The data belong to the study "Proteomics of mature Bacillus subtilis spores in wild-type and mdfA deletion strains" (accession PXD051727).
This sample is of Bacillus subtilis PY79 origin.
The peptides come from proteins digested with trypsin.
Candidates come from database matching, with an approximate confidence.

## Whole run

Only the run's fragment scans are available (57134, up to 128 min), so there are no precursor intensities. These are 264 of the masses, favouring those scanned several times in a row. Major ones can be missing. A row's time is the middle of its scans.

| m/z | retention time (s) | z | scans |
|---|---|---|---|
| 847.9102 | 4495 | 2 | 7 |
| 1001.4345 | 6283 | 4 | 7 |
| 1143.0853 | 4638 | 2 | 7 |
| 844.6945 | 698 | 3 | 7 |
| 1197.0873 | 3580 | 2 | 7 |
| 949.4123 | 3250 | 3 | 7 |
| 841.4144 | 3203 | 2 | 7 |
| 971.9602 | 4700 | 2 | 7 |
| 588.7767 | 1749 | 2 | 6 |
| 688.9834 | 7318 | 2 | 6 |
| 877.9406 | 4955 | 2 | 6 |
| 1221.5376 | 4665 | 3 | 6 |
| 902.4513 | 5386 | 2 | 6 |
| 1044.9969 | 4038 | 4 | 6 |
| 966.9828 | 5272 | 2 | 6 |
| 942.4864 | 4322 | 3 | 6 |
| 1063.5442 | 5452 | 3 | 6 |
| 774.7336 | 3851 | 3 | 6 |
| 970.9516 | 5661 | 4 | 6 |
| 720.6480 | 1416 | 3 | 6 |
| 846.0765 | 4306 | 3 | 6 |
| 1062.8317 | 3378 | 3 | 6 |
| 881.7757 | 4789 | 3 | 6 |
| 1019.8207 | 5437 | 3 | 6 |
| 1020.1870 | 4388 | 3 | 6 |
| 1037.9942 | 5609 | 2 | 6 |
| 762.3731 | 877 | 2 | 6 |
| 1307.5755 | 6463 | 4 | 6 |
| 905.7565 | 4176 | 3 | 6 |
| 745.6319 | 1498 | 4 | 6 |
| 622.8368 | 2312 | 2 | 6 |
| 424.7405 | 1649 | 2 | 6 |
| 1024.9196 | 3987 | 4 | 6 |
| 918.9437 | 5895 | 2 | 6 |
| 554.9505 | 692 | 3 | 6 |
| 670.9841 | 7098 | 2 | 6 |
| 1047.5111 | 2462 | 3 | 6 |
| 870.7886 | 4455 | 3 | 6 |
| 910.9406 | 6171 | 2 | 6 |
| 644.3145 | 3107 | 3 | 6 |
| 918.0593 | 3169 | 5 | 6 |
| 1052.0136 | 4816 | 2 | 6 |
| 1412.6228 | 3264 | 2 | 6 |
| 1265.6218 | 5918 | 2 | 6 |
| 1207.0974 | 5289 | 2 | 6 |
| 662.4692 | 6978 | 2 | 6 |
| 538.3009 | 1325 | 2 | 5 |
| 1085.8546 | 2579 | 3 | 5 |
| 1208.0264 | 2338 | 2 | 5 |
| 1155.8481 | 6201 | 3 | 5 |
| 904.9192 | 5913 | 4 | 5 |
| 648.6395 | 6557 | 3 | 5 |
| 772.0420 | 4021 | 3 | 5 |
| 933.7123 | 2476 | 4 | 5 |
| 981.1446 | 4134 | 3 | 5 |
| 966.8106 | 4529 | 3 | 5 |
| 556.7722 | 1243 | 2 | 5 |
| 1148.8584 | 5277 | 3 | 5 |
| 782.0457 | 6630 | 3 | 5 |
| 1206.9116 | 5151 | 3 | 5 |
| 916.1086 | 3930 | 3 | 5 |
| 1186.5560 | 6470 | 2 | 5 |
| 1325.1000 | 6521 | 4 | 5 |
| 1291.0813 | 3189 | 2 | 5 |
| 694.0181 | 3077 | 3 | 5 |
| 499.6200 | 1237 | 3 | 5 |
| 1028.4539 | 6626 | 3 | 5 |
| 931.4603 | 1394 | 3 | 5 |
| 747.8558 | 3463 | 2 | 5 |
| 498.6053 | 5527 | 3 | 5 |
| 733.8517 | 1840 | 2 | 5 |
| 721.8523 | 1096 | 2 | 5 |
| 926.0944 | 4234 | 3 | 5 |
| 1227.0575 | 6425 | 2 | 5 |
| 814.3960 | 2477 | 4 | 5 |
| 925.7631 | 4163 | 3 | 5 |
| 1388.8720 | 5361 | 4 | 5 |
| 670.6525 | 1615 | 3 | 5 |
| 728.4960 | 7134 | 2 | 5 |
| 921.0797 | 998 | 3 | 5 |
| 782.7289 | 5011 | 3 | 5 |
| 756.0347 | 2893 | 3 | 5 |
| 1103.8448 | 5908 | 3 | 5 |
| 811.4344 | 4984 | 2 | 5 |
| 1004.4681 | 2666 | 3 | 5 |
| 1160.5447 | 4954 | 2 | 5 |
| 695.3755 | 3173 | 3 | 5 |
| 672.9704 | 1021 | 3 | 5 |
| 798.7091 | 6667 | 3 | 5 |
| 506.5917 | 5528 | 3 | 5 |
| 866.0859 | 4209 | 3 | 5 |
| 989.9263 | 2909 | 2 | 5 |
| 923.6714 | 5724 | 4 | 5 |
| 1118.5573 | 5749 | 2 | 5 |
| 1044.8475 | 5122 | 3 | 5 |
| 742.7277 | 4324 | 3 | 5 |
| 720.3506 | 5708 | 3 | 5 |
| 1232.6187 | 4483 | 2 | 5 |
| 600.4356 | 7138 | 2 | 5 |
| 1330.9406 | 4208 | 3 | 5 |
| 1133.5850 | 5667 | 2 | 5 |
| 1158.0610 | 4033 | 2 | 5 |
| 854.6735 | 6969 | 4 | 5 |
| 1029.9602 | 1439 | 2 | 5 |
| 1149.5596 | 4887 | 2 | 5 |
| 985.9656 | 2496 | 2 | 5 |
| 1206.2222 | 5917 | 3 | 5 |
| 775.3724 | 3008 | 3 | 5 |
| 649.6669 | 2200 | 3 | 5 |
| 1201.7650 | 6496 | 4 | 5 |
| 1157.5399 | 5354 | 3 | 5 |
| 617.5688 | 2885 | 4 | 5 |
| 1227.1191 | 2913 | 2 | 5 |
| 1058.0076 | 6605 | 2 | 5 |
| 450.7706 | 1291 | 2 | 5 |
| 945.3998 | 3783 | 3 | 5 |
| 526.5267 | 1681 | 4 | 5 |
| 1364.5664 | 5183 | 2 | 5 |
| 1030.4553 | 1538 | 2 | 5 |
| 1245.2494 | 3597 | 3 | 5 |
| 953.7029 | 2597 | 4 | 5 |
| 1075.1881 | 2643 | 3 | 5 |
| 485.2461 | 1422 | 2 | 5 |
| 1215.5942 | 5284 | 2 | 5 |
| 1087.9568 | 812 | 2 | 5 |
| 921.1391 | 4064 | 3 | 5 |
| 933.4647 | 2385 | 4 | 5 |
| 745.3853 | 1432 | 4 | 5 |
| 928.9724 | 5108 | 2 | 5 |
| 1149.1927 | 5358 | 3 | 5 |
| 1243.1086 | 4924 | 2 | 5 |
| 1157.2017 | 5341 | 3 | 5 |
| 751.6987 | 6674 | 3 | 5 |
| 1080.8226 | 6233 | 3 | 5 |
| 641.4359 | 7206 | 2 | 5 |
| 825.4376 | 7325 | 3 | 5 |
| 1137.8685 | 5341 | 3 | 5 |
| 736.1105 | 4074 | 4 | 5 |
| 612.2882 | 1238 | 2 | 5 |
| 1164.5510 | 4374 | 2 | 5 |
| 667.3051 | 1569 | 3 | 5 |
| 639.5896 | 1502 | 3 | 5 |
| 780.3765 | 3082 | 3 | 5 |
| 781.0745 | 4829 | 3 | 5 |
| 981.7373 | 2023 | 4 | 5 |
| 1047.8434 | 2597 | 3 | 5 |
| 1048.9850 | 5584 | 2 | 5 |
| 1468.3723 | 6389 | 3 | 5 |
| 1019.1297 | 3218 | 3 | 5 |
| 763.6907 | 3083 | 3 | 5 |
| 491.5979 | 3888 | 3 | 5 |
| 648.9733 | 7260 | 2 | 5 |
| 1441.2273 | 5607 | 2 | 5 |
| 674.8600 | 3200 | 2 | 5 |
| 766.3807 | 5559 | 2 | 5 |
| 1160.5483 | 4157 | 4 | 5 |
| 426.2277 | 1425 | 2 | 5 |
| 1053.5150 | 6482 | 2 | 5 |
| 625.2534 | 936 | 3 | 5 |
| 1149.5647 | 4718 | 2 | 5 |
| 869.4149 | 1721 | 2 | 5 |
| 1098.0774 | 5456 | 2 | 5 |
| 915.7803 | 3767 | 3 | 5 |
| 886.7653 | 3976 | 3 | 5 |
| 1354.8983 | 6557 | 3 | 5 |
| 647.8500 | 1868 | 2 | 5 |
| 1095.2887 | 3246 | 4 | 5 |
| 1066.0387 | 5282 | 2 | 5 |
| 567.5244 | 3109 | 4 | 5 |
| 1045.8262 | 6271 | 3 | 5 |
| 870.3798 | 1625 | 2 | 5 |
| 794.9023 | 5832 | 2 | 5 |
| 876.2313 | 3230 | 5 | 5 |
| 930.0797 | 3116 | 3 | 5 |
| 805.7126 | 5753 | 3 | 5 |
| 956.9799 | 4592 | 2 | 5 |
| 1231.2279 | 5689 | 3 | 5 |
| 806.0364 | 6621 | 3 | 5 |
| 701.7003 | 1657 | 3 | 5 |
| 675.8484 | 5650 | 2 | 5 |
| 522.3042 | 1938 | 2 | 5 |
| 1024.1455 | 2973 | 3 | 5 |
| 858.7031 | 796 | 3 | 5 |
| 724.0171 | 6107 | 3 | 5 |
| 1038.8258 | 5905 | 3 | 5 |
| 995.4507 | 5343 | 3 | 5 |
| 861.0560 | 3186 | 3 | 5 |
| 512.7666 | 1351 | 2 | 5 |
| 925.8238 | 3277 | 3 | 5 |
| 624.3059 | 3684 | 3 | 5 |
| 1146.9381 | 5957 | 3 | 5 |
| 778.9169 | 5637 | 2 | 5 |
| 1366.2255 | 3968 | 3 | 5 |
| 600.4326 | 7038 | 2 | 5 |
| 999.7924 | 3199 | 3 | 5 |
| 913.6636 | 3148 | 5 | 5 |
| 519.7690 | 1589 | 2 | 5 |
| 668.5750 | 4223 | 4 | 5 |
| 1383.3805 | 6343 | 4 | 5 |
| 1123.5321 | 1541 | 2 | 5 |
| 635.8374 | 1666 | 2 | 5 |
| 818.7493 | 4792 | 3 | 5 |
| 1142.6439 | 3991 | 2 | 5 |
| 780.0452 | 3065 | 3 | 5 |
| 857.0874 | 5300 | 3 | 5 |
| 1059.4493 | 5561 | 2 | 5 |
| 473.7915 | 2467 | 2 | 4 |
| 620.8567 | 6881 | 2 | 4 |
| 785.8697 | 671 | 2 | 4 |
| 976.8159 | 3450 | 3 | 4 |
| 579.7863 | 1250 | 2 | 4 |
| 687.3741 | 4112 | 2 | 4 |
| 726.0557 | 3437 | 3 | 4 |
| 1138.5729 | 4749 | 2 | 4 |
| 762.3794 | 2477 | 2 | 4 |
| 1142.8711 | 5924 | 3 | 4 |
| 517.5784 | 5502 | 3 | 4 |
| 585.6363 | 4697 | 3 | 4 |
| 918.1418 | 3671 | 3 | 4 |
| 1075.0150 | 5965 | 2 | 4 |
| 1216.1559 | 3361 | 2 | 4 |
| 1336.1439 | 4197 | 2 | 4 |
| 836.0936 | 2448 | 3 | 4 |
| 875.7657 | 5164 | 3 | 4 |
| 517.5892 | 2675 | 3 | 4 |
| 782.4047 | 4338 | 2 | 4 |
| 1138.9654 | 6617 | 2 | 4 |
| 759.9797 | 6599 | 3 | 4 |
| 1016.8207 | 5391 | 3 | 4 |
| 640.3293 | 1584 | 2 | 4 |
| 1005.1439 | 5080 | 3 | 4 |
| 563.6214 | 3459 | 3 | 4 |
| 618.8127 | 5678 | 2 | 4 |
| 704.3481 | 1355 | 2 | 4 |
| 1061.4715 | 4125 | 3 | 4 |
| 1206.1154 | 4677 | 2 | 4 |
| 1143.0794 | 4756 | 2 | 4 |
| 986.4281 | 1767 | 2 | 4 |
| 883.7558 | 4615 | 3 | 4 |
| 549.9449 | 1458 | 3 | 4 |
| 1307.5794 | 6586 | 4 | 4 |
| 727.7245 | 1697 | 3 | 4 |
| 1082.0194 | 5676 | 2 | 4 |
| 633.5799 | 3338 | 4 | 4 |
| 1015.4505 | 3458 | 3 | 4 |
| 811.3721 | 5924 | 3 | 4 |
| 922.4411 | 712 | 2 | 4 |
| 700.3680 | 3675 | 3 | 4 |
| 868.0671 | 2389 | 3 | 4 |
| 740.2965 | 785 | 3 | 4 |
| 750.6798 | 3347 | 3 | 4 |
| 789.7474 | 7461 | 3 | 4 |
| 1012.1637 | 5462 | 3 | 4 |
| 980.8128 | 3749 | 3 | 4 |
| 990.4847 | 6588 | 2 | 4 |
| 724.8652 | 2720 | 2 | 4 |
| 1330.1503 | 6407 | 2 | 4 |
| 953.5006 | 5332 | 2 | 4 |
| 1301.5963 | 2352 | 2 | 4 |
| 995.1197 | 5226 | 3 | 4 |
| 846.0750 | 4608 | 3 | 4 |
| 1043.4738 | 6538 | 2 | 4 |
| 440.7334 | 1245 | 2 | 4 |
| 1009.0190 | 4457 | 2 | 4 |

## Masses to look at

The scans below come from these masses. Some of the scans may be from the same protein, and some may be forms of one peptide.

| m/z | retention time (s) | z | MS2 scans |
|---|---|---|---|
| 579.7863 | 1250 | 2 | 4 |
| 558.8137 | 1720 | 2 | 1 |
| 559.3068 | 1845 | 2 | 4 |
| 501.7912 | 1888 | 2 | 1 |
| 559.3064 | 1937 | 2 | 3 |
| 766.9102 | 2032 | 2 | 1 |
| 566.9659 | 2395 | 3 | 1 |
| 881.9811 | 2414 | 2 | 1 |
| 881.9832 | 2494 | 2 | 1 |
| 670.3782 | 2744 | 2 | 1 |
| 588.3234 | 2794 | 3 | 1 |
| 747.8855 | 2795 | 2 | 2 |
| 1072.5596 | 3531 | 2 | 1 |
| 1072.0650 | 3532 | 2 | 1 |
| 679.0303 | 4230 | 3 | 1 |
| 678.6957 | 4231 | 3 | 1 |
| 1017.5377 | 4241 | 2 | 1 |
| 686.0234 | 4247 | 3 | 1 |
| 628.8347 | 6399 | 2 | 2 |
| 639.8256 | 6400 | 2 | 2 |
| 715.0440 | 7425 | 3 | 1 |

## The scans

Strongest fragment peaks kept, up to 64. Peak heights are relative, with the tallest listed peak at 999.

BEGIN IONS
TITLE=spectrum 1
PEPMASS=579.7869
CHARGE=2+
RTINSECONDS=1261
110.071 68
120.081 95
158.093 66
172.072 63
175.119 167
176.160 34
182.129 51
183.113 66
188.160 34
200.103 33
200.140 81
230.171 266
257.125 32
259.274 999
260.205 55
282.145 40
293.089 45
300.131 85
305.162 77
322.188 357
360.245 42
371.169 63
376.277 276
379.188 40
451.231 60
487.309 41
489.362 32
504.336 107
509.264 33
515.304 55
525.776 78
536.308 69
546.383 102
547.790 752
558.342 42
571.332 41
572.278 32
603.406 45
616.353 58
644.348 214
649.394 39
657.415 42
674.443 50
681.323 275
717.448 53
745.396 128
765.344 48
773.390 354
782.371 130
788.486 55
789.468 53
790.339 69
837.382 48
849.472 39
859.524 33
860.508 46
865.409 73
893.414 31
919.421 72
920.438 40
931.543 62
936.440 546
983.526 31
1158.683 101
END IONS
Putative IDs:
1. (+229.16)-M(+15.99)TTEEFR | confident, 99%
Fragment annotation:
mz,ion
120.081,imm(F)
158.093,y1-NH3
175.119,y1
230.171,whole tag
305.162,y2-NH3
322.188,y2
451.231,y3
515.304,b3-CH4SO
547.790,precursor-CH4SO++
644.348,b4-CH4SO
681.323,y5
765.344,y6-NH3
773.390,b5-CH4SO
782.371,y6
837.382,b5

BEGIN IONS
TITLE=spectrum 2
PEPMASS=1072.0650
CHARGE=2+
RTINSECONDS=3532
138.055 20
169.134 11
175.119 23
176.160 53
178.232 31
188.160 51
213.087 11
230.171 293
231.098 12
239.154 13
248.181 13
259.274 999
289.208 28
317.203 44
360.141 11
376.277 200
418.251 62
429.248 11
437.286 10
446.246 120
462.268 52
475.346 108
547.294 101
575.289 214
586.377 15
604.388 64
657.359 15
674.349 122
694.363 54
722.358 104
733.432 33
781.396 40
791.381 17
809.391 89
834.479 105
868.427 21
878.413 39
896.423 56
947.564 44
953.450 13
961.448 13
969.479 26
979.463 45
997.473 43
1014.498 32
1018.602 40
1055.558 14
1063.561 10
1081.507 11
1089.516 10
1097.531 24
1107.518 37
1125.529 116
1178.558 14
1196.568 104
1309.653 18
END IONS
Putative IDs:
1. (+229.16)-SEEFSSTQAITEEVK(+229.16) | confident, 99%
Fragment annotation:
mz,ion
213.087,internal-TE-H2O
230.171,whole tag
231.098,internal-TE
289.208,a1
317.203,b1
360.141,internal-TEE
376.277,y1
418.251,a2
446.246,b2
475.346,y2
547.294,a3
575.289,b3
586.377,y3-H2O
604.388,y3
694.363,a4
722.358,b4
733.432,y4
781.396,a5
791.381,b5-H2O
809.391,b5
834.479,y5
868.427,a6
878.413,b6-H2O
896.423,b6
947.564,y6
969.479,a7
979.463,b7-H2O
997.473,b7
1018.602,y7
1063.561,precursor-NH3++
1097.531,a8
1107.518,b8-H2O
1125.529,b8
1178.558,b9-H2O
1196.568,b9
1309.653,b10

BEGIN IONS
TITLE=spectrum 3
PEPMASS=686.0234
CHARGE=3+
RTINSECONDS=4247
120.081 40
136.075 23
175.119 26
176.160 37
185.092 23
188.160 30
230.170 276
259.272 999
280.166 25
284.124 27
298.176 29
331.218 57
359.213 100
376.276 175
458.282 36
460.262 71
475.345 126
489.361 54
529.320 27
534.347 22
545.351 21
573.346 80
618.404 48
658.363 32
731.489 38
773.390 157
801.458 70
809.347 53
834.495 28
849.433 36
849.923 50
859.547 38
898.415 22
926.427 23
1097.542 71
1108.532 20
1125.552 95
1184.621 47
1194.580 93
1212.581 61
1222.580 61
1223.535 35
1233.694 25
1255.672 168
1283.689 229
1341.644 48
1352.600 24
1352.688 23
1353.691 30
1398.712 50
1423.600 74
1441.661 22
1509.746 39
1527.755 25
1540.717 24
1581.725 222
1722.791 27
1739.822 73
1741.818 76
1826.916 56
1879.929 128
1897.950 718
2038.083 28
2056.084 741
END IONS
Putative IDs:
1. (+229.16)-EVAEDVAQEFPDVK(+229.16), carrying a sodium ion in place of a proton (+21.982 Da) at an undetermined site | fairly confident, 90%
Fragment annotation:
mz,ion
120.081,imm(F)
230.170,whole tag
331.218,a1
359.213,b1
376.276,y1
458.282,b2
475.345,y2
529.320,b3
573.346,y3-NH3
658.363,b4
773.390,b5
834.495,y5
849.433,y13++
1184.621,y8
1194.580,a9
1222.580,b9
1283.689,y9
1398.712,y10
1509.746,y11-H2O
1527.755,y11
1581.725,b12

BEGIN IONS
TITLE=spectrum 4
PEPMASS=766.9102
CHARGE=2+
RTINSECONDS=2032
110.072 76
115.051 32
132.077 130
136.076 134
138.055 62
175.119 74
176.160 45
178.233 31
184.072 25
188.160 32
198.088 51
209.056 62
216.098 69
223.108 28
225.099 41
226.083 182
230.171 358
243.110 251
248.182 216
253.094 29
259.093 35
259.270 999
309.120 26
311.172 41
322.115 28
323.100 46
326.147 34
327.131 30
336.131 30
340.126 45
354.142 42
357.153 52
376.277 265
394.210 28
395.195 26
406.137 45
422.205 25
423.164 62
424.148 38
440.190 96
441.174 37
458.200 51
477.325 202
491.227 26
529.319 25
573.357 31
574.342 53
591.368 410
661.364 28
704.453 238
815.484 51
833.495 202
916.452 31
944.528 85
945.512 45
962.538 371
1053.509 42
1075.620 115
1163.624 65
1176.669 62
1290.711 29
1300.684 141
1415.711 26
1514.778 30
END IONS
Putative IDs:
1. NQNTIEEINTK(+229.16) | confident, 99%
Fragment annotation:
mz,ion
198.088,internal-NT-H2O
216.098,internal-NT
225.099,b2-H2O
226.083,b2-NH3
230.171,whole tag
243.110,b2
259.093,internal-EE
340.126,b3-NH3
357.153,b3
376.277,y1
440.190,b4-H2O
441.174,b4-NH3
458.200,b4
477.325,y2
573.357,y3-H2O
574.342,y3-NH3
591.368,y3
704.453,y4
815.484,y5-H2O
833.495,y5
944.528,y6-H2O
945.512,y6-NH3
962.538,y6
1075.620,y7
1176.669,y8
1290.711,y9

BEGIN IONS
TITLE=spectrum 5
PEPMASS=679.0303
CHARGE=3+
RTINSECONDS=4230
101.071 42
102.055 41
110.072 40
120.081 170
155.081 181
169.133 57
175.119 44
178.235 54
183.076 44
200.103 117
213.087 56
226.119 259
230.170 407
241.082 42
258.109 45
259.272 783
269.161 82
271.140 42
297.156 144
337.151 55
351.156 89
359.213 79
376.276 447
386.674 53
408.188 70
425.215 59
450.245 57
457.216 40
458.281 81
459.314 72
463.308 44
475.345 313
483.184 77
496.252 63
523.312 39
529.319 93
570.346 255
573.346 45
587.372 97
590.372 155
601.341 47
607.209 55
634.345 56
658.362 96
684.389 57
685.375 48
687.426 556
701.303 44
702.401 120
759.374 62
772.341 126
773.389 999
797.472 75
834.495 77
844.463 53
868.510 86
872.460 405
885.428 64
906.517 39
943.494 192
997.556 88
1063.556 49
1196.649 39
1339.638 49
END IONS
Putative IDs:
1. (+229.16)-EVAEDVAQEFPDVK(+229.16) isolated at M+1 | confident, 98%
Fragment annotation:
mz,ion
101.071,imm(Q)
102.055,imm(E)
120.081,imm(F)
200.103,internal-AQ
213.087,internal-PD
230.170,whole tag
258.109,internal-QE
359.213,b1
376.276,y1
458.281,b2
475.345,y2
529.319,b3
573.346,y3-NH3
590.372,y3
658.362,b4
687.426,y4
773.389,b5
834.495,y5
844.463,a6
872.460,b6
943.494,b7

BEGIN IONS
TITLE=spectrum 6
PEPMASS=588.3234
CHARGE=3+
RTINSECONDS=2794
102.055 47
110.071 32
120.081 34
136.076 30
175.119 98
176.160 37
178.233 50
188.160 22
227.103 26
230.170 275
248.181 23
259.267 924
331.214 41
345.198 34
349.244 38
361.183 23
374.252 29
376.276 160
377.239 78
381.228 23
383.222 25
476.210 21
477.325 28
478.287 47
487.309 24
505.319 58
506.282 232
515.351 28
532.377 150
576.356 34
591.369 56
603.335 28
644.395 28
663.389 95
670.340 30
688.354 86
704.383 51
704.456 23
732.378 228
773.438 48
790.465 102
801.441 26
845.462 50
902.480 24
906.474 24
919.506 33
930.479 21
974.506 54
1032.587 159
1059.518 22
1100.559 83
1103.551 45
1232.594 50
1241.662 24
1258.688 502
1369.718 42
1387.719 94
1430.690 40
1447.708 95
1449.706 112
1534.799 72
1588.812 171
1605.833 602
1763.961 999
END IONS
Compared with scan 4, this peptide measures about 230.14 Da heavier. The peaks in common include scan 4's y1, y2, y3 and y4. Shifted by that mass: scan 4's b4 to 688.354.
Putative IDs:
1. (+229.16)-N(+0.98)QNTIEEINTK(+229.16) | fairly confident, 85%
Fragment annotation:
mz,ion
102.055,imm(E)
230.170,whole tag
345.198,b1
376.276,y1
477.325,y2
591.369,y3
670.340,b4-H2O
688.354,b4
704.456,y4
773.438,a5
801.441,b5
902.480,a6
930.479,b6
1059.518,b7

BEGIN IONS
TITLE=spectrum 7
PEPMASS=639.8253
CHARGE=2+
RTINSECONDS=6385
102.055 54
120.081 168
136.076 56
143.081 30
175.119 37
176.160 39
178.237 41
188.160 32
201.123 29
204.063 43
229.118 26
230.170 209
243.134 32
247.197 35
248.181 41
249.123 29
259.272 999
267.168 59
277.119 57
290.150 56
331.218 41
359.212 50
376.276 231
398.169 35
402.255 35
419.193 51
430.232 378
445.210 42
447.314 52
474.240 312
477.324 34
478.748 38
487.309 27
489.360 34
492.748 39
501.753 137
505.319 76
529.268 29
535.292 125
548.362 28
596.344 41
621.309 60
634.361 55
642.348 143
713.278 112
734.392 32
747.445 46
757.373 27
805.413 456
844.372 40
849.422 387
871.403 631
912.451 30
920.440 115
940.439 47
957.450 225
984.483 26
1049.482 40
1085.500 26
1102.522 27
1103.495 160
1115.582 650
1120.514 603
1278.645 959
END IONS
Putative IDs:
1. (+229.16)-EDFLDLIY with a sodium ion in place of a proton (+21.982 Da); the site is not settled | fairly confident, 90%
Fragment annotation:
mz,ion
102.055,imm(E)
120.081,imm(F)
136.076,imm(Y)
230.170,whole tag
331.218,a1
359.212,b1
398.169,internal-FLD(+21.98)
474.240,b2
621.309,b3
734.392,b4
805.413,y6
871.403,b5
920.440,y7
984.483,b6
1278.645,precursor

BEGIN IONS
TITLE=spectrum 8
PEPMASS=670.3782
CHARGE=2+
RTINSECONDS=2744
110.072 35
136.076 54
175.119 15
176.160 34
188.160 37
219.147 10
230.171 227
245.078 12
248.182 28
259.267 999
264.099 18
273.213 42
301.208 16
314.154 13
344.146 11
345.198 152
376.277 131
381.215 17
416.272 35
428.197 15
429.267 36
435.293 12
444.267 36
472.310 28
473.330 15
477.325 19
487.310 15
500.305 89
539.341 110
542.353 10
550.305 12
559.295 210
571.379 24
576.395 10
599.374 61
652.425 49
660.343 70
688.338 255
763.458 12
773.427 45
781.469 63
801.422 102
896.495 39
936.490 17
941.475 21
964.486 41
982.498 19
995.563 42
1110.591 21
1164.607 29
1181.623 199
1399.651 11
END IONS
Putative IDs:
1. (+229.16)-DVDEIYK(+229.16) | confident, 99%
Fragment annotation:
mz,ion
136.076,imm(Y)
230.171,whole tag
344.146,internal-VDE
345.198,b1
376.277,y1
416.272,a2
444.267,b2
539.341,y2
559.295,b3
652.425,y3
660.343,a4
688.338,b4
763.458,y4-H2O
773.427,a5
781.469,y4
801.422,b5
896.495,y5
936.490,a6
964.486,b6
995.563,y6

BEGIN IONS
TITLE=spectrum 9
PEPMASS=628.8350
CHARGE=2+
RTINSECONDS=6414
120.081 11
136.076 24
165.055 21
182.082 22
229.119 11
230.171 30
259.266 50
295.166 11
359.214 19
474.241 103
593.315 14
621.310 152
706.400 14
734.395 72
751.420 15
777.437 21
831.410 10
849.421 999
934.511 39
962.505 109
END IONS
Against scan 7, this peptide measures about 21.98 Da lighter. The peaks in common include that scan's b1, b2, b3 and b4. Moved by the same mass: that scan's b5 to 849.421, b6 to 962.505.
Putative IDs:
1. (+229.16)-EDFLDLIY | confident, 99%
Fragment annotation:
mz,ion
120.081,imm(F)
136.076,imm(Y)
182.082,y1
229.119,internal-LD
230.171,whole tag
295.166,y2
359.214,b1
474.241,b2
593.315,a3
621.310,b3
706.400,a4
734.395,b4
831.410,b5-H2O
849.421,b5
934.511,a6
962.505,b6

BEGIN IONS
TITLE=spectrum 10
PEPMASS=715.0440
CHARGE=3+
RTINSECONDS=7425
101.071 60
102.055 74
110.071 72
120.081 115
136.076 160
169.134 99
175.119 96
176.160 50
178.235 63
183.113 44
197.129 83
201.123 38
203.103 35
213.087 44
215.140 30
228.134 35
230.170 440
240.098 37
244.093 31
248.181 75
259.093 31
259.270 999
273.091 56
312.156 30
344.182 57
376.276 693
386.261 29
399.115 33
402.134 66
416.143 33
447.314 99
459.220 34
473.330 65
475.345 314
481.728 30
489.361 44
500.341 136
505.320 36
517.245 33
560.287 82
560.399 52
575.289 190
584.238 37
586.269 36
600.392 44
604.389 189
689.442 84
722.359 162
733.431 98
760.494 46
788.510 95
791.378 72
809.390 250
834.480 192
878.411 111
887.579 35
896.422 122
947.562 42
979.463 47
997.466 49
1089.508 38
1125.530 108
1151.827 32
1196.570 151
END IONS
Same neutral mass as scan 2, in a different charge state, but 65 min later. The peaks in common include scan 2's b8, b9, y1, y2, y3, y4, y5 and y6.
Putative IDs:
1. (+229.16)-SEEFSSTQAITEEVK(+229.16) | confident, 99%
Fragment annotation:
mz,ion
101.071,imm(Q)
102.055,imm(E)
120.081,imm(F)
197.129,internal-IT-H2O
215.140,internal-IT
230.170,whole tag
259.093,internal-EE
344.182,internal-ITE
376.276,y1
475.345,y2
575.289,b3
604.389,y3
722.359,b4
733.431,y4
791.378,b5-H2O
809.390,b5
834.480,y5
878.411,b6-H2O
896.422,b6
947.562,y6
979.463,b7-H2O
997.466,b7
1125.530,b8
1196.570,b9

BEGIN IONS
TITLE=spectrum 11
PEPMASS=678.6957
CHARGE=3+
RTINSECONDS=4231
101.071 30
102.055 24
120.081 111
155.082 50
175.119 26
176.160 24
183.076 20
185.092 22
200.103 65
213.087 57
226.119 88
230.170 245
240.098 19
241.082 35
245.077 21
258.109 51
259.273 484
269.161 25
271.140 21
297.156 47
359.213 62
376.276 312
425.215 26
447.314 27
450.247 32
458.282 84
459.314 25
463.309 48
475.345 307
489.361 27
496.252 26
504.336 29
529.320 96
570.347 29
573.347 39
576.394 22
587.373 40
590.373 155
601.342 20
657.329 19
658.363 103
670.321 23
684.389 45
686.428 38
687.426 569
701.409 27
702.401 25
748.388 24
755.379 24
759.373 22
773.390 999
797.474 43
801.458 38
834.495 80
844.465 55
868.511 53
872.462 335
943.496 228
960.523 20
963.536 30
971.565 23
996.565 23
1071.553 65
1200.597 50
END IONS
Against scan 3, the neutral mass is about 21.98 Da lighter. The peaks in common include that scan's b1, b2, b3, b4, b5, y1, y2 and y5. Shifted by that mass: scan 3's b9 to 1200.597.
Putative IDs:
1. (+229.16)-EVAEDVAQEFPDVK(+229.16) | confident, 99%
Fragment annotation:
mz,ion
101.071,imm(Q)
102.055,imm(E)
120.081,imm(F)
185.092,internal-PD-CO
200.103,internal-AQ
213.087,internal-PD
230.170,whole tag
240.098,internal-QE-H2O
245.077,internal-ED
258.109,internal-QE
359.213,b1
376.276,y1
458.282,b2
475.345,y2
529.320,b3
573.347,y3-NH3
590.373,y3
658.363,b4
687.426,y4
755.379,b5-H2O
773.390,b5
834.495,y5
844.465,a6
872.462,b6
943.496,b7
963.536,y6
1071.553,b8
1200.597,b9

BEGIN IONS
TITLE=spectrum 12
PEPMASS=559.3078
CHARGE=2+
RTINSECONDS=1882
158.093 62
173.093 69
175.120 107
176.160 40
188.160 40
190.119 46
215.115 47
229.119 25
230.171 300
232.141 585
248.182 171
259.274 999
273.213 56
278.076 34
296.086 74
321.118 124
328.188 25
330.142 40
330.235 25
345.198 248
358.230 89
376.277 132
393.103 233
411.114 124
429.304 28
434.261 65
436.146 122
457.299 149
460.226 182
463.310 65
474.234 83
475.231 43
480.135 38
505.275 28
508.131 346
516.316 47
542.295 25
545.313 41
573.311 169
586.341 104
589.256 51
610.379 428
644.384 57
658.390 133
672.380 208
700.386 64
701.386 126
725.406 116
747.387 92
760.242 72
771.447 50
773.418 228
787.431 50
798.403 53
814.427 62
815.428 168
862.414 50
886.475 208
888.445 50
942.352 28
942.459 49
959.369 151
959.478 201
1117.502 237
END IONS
Putative IDs:
1. (+229.16)-N(+0.98)DIVVDGR | confident, 99%
Fragment annotation:
mz,ion
158.093,y1-NH3
175.120,y1
215.115,y2-NH3
230.171,whole tag
232.141,y2
328.188,internal-DIV
330.142,y3-NH3
345.198,b1
460.226,b2
573.311,b3
644.384,a4
658.390,y6
672.380,b4
771.447,b5
773.418,y7
886.475,b6

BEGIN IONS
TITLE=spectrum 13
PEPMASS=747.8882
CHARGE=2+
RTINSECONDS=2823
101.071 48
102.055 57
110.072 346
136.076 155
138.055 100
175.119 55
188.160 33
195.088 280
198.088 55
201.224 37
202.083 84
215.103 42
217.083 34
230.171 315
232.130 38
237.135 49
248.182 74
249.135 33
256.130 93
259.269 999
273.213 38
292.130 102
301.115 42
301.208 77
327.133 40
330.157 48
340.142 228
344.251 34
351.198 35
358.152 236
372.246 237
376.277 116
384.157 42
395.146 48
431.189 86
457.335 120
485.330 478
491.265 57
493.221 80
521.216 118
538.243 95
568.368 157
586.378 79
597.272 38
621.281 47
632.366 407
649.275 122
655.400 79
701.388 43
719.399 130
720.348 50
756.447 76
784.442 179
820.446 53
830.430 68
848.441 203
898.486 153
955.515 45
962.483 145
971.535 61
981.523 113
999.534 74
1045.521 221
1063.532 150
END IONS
Putative IDs:
1. (+229.16)-AAIM(+15.99)SENTISNV | confident, 99%
Fragment annotation:
mz,ion
102.055,imm(E)
215.103,y2-NH3
230.171,whole tag
232.130,y2
273.213,a1
301.208,b1
344.251,a2
372.246,b2
457.335,a3
485.330,b3
568.368,b4-CH4SO
632.366,b4
655.400,b5-CH4SO
701.388,b5-H2O
719.399,b5
784.442,b6-CH4SO
820.446,a6
830.430,b6-H2O
848.441,b6
898.486,b7-CH4SO
962.483,b7
999.534,b8-CH4SO
1045.521,b8-H2O
1063.532,b8

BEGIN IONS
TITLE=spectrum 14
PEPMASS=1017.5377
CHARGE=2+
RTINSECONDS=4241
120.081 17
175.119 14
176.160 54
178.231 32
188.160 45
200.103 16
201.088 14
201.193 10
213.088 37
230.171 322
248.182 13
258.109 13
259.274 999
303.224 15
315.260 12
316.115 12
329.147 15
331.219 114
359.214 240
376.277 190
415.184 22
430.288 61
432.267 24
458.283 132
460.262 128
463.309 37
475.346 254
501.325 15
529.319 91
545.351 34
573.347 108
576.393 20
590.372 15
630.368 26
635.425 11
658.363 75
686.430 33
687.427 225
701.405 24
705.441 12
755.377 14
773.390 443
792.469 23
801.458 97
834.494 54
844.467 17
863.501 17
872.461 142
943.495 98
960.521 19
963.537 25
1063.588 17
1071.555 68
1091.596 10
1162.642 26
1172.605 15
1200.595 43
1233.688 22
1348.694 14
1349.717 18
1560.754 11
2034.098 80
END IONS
The same neutral mass as scan 11, at another charge and at about the same time. Recurring here: that scan's b8, b9, y1, y2, y3, y4, y5 and y6.
Putative IDs:
1. (+229.16)-EVAEDVAQEFPDVK(+229.16) | confident, 99%
Fragment annotation:
mz,ion
120.081,imm(F)
200.103,internal-AQ
201.088,internal-AE
213.088,internal-PD
230.171,whole tag
258.109,internal-QE
316.115,internal-AED
329.147,internal-AQE
331.219,a1
359.214,b1
376.277,y1
415.184,internal-VAED
430.288,a2
458.283,b2
475.346,y2
501.325,a3
529.319,b3
573.347,y3-NH3
590.372,y3
630.368,a4
658.363,b4
687.427,y4
755.377,b5-H2O
773.390,b5
834.494,y5
844.467,a6
872.461,b6
943.495,b7
963.537,y6
1071.555,b8
1091.596,y7
1162.642,y8
1172.605,a9
1200.595,b9
2034.098,precursor

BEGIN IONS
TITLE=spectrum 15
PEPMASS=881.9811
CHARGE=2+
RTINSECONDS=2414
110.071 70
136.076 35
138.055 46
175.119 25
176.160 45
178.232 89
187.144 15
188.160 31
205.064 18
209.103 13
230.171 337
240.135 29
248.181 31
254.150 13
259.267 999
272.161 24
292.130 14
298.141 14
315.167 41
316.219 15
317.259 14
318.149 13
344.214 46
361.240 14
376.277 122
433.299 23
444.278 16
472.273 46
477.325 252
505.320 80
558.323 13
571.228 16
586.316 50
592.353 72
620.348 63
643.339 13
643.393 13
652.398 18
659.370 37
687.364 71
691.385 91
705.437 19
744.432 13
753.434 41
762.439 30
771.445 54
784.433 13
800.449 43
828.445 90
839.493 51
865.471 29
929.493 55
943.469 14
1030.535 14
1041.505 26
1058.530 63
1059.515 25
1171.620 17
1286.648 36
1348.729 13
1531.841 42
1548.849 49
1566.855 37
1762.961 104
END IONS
Putative IDs:
1. (+229.16)-NQNTIEEIN(+0.98)TK(+229.16) | confident, 99%
Fragment annotation:
mz,ion
230.171,whole tag
316.219,a1
344.214,b1
376.277,y1
444.278,a2
472.273,b2
477.325,y2
558.323,a3
586.316,b3
592.353,y3
659.370,a4
687.364,b4
705.437,y4
800.449,b5
929.493,b6
1030.535,a7
1041.505,b7-NH3
1058.530,b7
1171.620,b8
1286.648,b9
1762.961,precursor

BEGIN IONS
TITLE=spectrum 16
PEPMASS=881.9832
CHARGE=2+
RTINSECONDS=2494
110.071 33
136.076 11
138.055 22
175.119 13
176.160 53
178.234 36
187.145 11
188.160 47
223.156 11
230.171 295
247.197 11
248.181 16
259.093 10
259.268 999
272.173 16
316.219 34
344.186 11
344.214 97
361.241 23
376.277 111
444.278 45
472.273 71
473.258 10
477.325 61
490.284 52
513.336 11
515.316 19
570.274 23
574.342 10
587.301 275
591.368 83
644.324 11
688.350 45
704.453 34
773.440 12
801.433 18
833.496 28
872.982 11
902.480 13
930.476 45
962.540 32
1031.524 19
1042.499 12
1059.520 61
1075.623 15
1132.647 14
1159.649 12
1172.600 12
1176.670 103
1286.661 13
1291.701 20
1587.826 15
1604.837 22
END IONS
Same neutral mass as scan 6, in a different charge state, but 5 min earlier. A modification may sit on another residue here, which would move the fragments between the two sites. The peaks in common include scan 6's b4, b5, b6, b7, y1, y2, y3 and y4.
Putative IDs:
1. (+229.16)-NQN(+0.98)TIEEINTK(+229.16) | confident, 99%
Fragment annotation:
mz,ion
230.171,whole tag
259.093,internal-EE
316.219,a1
344.186,internal-TIE
344.214,b1
376.277,y1
444.278,a2
472.273,b2
473.258,y6-NH3++
477.325,y2
570.274,b3-NH3
574.342,y3-NH3
587.301,b3
591.368,y3
688.350,b4
704.453,y4
773.440,a5
801.433,b5
833.496,y5
872.982,precursor-H2O++
902.480,a6
930.476,b6
962.540,y6
1031.524,a7
1042.499,b7-NH3
1059.520,b7
1075.623,y7
1159.649,y8-NH3
1172.600,b8
1176.670,y8
1291.701,y9

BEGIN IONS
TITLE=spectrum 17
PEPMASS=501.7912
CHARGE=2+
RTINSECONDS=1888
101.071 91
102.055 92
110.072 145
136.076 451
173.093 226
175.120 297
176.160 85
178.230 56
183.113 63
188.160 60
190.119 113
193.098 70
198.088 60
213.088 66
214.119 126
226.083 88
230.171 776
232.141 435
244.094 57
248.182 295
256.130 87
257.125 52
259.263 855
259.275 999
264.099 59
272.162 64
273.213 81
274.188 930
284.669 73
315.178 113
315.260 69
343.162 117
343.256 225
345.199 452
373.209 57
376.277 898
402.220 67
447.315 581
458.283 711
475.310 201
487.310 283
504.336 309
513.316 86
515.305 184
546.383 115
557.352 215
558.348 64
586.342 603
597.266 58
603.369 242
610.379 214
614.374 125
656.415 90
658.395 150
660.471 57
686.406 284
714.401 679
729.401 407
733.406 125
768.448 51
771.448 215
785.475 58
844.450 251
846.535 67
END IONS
Against scan 12, the neutral mass is about 115.03 Da lighter. Shared peaks include that scan's y1, y2 and y6. Moved by the same mass: scan 12's b2 to 345.199 (b1 here), b3 to 458.283 (b2 here), b4 to 557.352 (b3 here), b5 to 656.415 (b4 here), b6 to 771.448 (b5 here).
Putative IDs:
1. (+229.16)-DIVVDGR | confident, 98%
Fragment annotation:
mz,ion
175.120,y1
230.171,whole tag
232.141,y2
345.199,b1
458.283,b2
557.352,b3
656.415,b4
658.395,y6
771.448,b5

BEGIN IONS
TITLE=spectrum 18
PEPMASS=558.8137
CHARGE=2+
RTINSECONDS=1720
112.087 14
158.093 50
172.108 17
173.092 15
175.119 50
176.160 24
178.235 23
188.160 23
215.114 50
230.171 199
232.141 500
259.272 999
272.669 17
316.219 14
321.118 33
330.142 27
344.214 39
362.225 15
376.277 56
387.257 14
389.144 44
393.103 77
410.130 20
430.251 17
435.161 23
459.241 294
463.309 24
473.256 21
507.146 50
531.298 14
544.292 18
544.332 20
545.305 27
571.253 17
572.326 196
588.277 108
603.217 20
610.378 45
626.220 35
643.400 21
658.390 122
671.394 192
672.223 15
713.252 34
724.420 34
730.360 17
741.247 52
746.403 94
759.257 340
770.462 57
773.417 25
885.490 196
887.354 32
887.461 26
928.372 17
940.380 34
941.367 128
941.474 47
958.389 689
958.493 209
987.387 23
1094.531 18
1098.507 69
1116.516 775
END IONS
Against scan 12, the neutral mass is about 0.99 Da lighter. Recurring here: scan 12's y1, y2, y6 and y7. Shifted by that mass: that scan's b1 to 344.214, b2 to 459.241, b3 to 572.326, b4 to 671.394, b5 to 770.462.
Putative IDs:
1. (+229.16)-NDIVVDGR | confident, 99%
Fragment annotation:
mz,ion
112.087,imm(R-NH3)
158.093,y1-NH3
175.119,y1
215.114,y2-NH3
230.171,whole tag
232.141,y2
316.219,a1
330.142,y3-NH3
344.214,b1
459.241,b2
544.332,a3
545.305,y5
572.326,b3
643.400,a4
658.390,y6
671.394,b4
770.462,b5
773.417,y7
885.490,b6

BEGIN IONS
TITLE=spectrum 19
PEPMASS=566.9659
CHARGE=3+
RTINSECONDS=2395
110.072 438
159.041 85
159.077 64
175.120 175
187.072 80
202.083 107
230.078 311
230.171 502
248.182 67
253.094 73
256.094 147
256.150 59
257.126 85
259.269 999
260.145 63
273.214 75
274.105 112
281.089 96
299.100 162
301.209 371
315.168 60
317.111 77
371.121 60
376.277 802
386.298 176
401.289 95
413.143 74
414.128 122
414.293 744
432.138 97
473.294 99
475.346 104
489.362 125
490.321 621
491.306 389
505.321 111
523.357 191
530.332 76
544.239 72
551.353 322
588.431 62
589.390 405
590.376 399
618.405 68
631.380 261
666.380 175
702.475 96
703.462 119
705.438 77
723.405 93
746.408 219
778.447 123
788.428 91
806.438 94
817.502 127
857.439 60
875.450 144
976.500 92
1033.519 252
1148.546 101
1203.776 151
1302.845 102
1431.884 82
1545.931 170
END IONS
Putative IDs:
1. (+229.16)-AIHN(+0.98)GTEDTEIIR | confident, 99%
Fragment annotation:
mz,ion
110.072,imm(H)
175.120,y1
230.171,whole tag
256.094,internal-N(+0.98)GT-H2O
273.214,a1
274.105,internal-N(+0.98)GT
301.209,b1
386.298,a2
401.289,y3
414.293,b2
523.357,a3
530.332,y4
551.353,b3
631.380,y5
666.380,b4
723.405,b5
746.408,y6
806.438,b6-H2O
857.439,y7-H2O
875.450,y7
976.500,y8
1033.519,y9
1148.546,y10

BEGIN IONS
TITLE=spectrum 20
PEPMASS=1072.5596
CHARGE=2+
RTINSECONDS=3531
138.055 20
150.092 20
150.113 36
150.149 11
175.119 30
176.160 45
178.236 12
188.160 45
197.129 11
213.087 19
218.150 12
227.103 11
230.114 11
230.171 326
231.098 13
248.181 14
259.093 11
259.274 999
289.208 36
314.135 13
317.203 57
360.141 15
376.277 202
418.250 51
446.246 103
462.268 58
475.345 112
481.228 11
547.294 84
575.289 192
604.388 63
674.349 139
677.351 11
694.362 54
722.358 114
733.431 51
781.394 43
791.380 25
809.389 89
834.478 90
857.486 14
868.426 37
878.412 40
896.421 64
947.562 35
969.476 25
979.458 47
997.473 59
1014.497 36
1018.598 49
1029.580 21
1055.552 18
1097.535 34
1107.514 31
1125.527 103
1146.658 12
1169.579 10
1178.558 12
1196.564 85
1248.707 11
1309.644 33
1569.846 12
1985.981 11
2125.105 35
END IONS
Putative IDs:
1. (+229.16)-SEEFSSTQAITEEVK(+229.16) isolated at M+1 | confident, 99%
Fragment annotation:
mz,ion
213.087,internal-TE-H2O
230.114,internal-TQ
230.171,whole tag
231.098,internal-TE
259.093,internal-EE
289.208,a1
317.203,b1
360.141,internal-TEE
376.277,y1
418.250,a2
446.246,b2
475.345,y2
547.294,a3
575.289,b3
604.388,y3
694.362,a4
722.358,b4
733.431,y4
781.394,a5
791.380,b5-H2O
809.389,b5
834.478,y5
868.426,a6
878.412,b6-H2O
896.421,b6
947.562,y6
969.476,a7
979.458,b7-H2O
997.473,b7
1018.598,y7
1097.535,a8
1107.514,b8-H2O
1125.527,b8
1146.658,y8
1178.558,b9-H2O
1196.564,b9
1309.644,b10

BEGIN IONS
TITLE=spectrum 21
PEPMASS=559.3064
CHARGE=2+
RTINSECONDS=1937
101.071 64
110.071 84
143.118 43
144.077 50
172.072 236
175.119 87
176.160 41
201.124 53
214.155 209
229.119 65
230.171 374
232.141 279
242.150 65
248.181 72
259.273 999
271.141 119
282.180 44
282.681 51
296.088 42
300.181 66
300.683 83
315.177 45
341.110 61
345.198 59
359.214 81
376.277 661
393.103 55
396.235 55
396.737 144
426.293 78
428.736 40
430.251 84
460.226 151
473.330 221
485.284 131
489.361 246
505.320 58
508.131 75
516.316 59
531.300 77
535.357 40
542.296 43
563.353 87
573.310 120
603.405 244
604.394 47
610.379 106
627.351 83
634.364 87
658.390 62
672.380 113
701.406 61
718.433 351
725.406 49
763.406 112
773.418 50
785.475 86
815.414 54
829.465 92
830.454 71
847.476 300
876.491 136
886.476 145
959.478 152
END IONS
Same precursor as scan 12. Shared peaks include that scan's b2, b3, b4, b6, y1, y2, y6 and y7.
Putative IDs:
1. (+229.16)-N(+0.98)DIVVDGR | leaning, 75%
Fragment annotation:
mz,ion
175.119,y1
230.171,whole tag
232.141,y2
345.198,b1
460.226,b2
573.310,b3
658.390,y6
672.380,b4
773.418,y7
886.476,b6

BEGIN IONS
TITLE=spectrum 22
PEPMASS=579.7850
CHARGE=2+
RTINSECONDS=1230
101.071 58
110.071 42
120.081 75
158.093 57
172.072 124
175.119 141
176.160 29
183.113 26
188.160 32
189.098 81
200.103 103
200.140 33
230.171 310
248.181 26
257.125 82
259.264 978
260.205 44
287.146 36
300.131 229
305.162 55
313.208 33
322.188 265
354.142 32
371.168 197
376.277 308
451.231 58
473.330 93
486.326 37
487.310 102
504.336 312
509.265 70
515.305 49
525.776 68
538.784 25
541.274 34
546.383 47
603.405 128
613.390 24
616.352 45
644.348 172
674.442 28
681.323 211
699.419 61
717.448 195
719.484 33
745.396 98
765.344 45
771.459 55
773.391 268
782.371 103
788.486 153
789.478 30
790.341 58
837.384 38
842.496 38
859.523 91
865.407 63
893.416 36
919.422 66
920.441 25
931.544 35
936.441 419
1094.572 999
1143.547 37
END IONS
The same precursor as scan 1. The peaks in common include that scan's b5, y1, y2, y3, y5 and y6.
Putative IDs:
1. (+229.16)-M(+15.99)TTEEFR | fairly confident, 90%
Fragment annotation:
mz,ion
120.081,imm(F)
158.093,y1-NH3
175.119,y1
230.171,whole tag
305.162,y2-NH3
322.188,y2
451.231,y3
515.305,b3-CH4SO
644.348,b4-CH4SO
681.323,y5
765.344,y6-NH3
773.391,b5-CH4SO
782.371,y6
837.384,b5

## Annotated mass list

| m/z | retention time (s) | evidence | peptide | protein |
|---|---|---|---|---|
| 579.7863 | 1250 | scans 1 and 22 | (+229.16)-M(+15.99)TTEEFR | lplJ |
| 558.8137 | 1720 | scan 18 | (+229.16)-NDIVVDGR | lplJ |
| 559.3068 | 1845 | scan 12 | (+229.16)-N(+0.98)DIVVDGR | lplJ |
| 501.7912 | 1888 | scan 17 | (+229.16)-DIVVDGR | lplJ |
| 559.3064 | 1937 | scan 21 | (+229.16)-N(+0.98)DIVVDGR (uncertain) | lplJ, if the peptide is right |
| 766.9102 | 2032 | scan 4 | NQNTIEEINTK(+229.16) | lplJ |
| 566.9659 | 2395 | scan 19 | (+229.16)-AIHN(+0.98)GTEDTEIIR | ydhC |
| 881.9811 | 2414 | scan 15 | (+229.16)-NQNTIEEIN(+0.98)TK(+229.16) | lplJ |
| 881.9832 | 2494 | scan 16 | (+229.16)-NQN(+0.98)TIEEINTK(+229.16) | lplJ |
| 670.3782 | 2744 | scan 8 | (+229.16)-DVDEIYK(+229.16) | ydhC |
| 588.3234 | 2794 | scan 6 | (+229.16)-N(+0.98)QNTIEEINTK(+229.16) | lplJ |
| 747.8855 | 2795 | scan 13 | (+229.16)-AAIM(+15.99)SENTISNV | leuB |
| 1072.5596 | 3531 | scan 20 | (+229.16)-SEEFSSTQAITEEVK(+229.16) isolated at M+1 | leuB |
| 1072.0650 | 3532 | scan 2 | (+229.16)-SEEFSSTQAITEEVK(+229.16) | leuB |
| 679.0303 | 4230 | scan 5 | (+229.16)-EVAEDVAQEFPDVK(+229.16) isolated at M+1 | leuB |
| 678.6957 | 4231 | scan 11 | (+229.16)-EVAEDVAQEFPDVK(+229.16) | leuB |
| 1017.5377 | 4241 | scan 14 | (+229.16)-EVAEDVAQEFPDVK(+229.16) | leuB |
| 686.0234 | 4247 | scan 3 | (+229.16)-EVAEDVAQEFPDVK(+229.16) with a sodium ion in place of a proton (+21.982 Da) (unlocalised) | leuB |
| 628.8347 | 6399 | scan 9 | (+229.16)-EDFLDLIY | lplJ |
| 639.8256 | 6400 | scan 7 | (+229.16)-EDFLDLIY and a sodium ion in place of a proton (+21.982 Da), position not fixed by the fragments | lplJ |
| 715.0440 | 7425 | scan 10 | (+229.16)-SEEFSSTQAITEEVK(+229.16) | leuB |

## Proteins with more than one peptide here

- Scans 1, 4, 6, 7, 9, 12, 15, 16, 17, 18 and 22: 5 peptides of Lipoate-protein ligase LplJ (lplJ, O07608). These scans cover residues 47-57, 123-130, 193-199 and 324-331 of its 331 residues. Scan 21 may belong here too.
- Scans 2, 3, 5, 10, 11, 13, 14 and 20: 3 peptides of 3-isopropylmalate dehydrogenase (leuB, P05645). These scans cover residues 204-217 and 339-365 of its 365 residues.
- Scans 8 and 19: 2 peptides of Uncharacterized HTH-type transcriptional regulator YdhC (ydhC, O05494). These scans cover residues 81-87 and 122-134 of its 224 residues.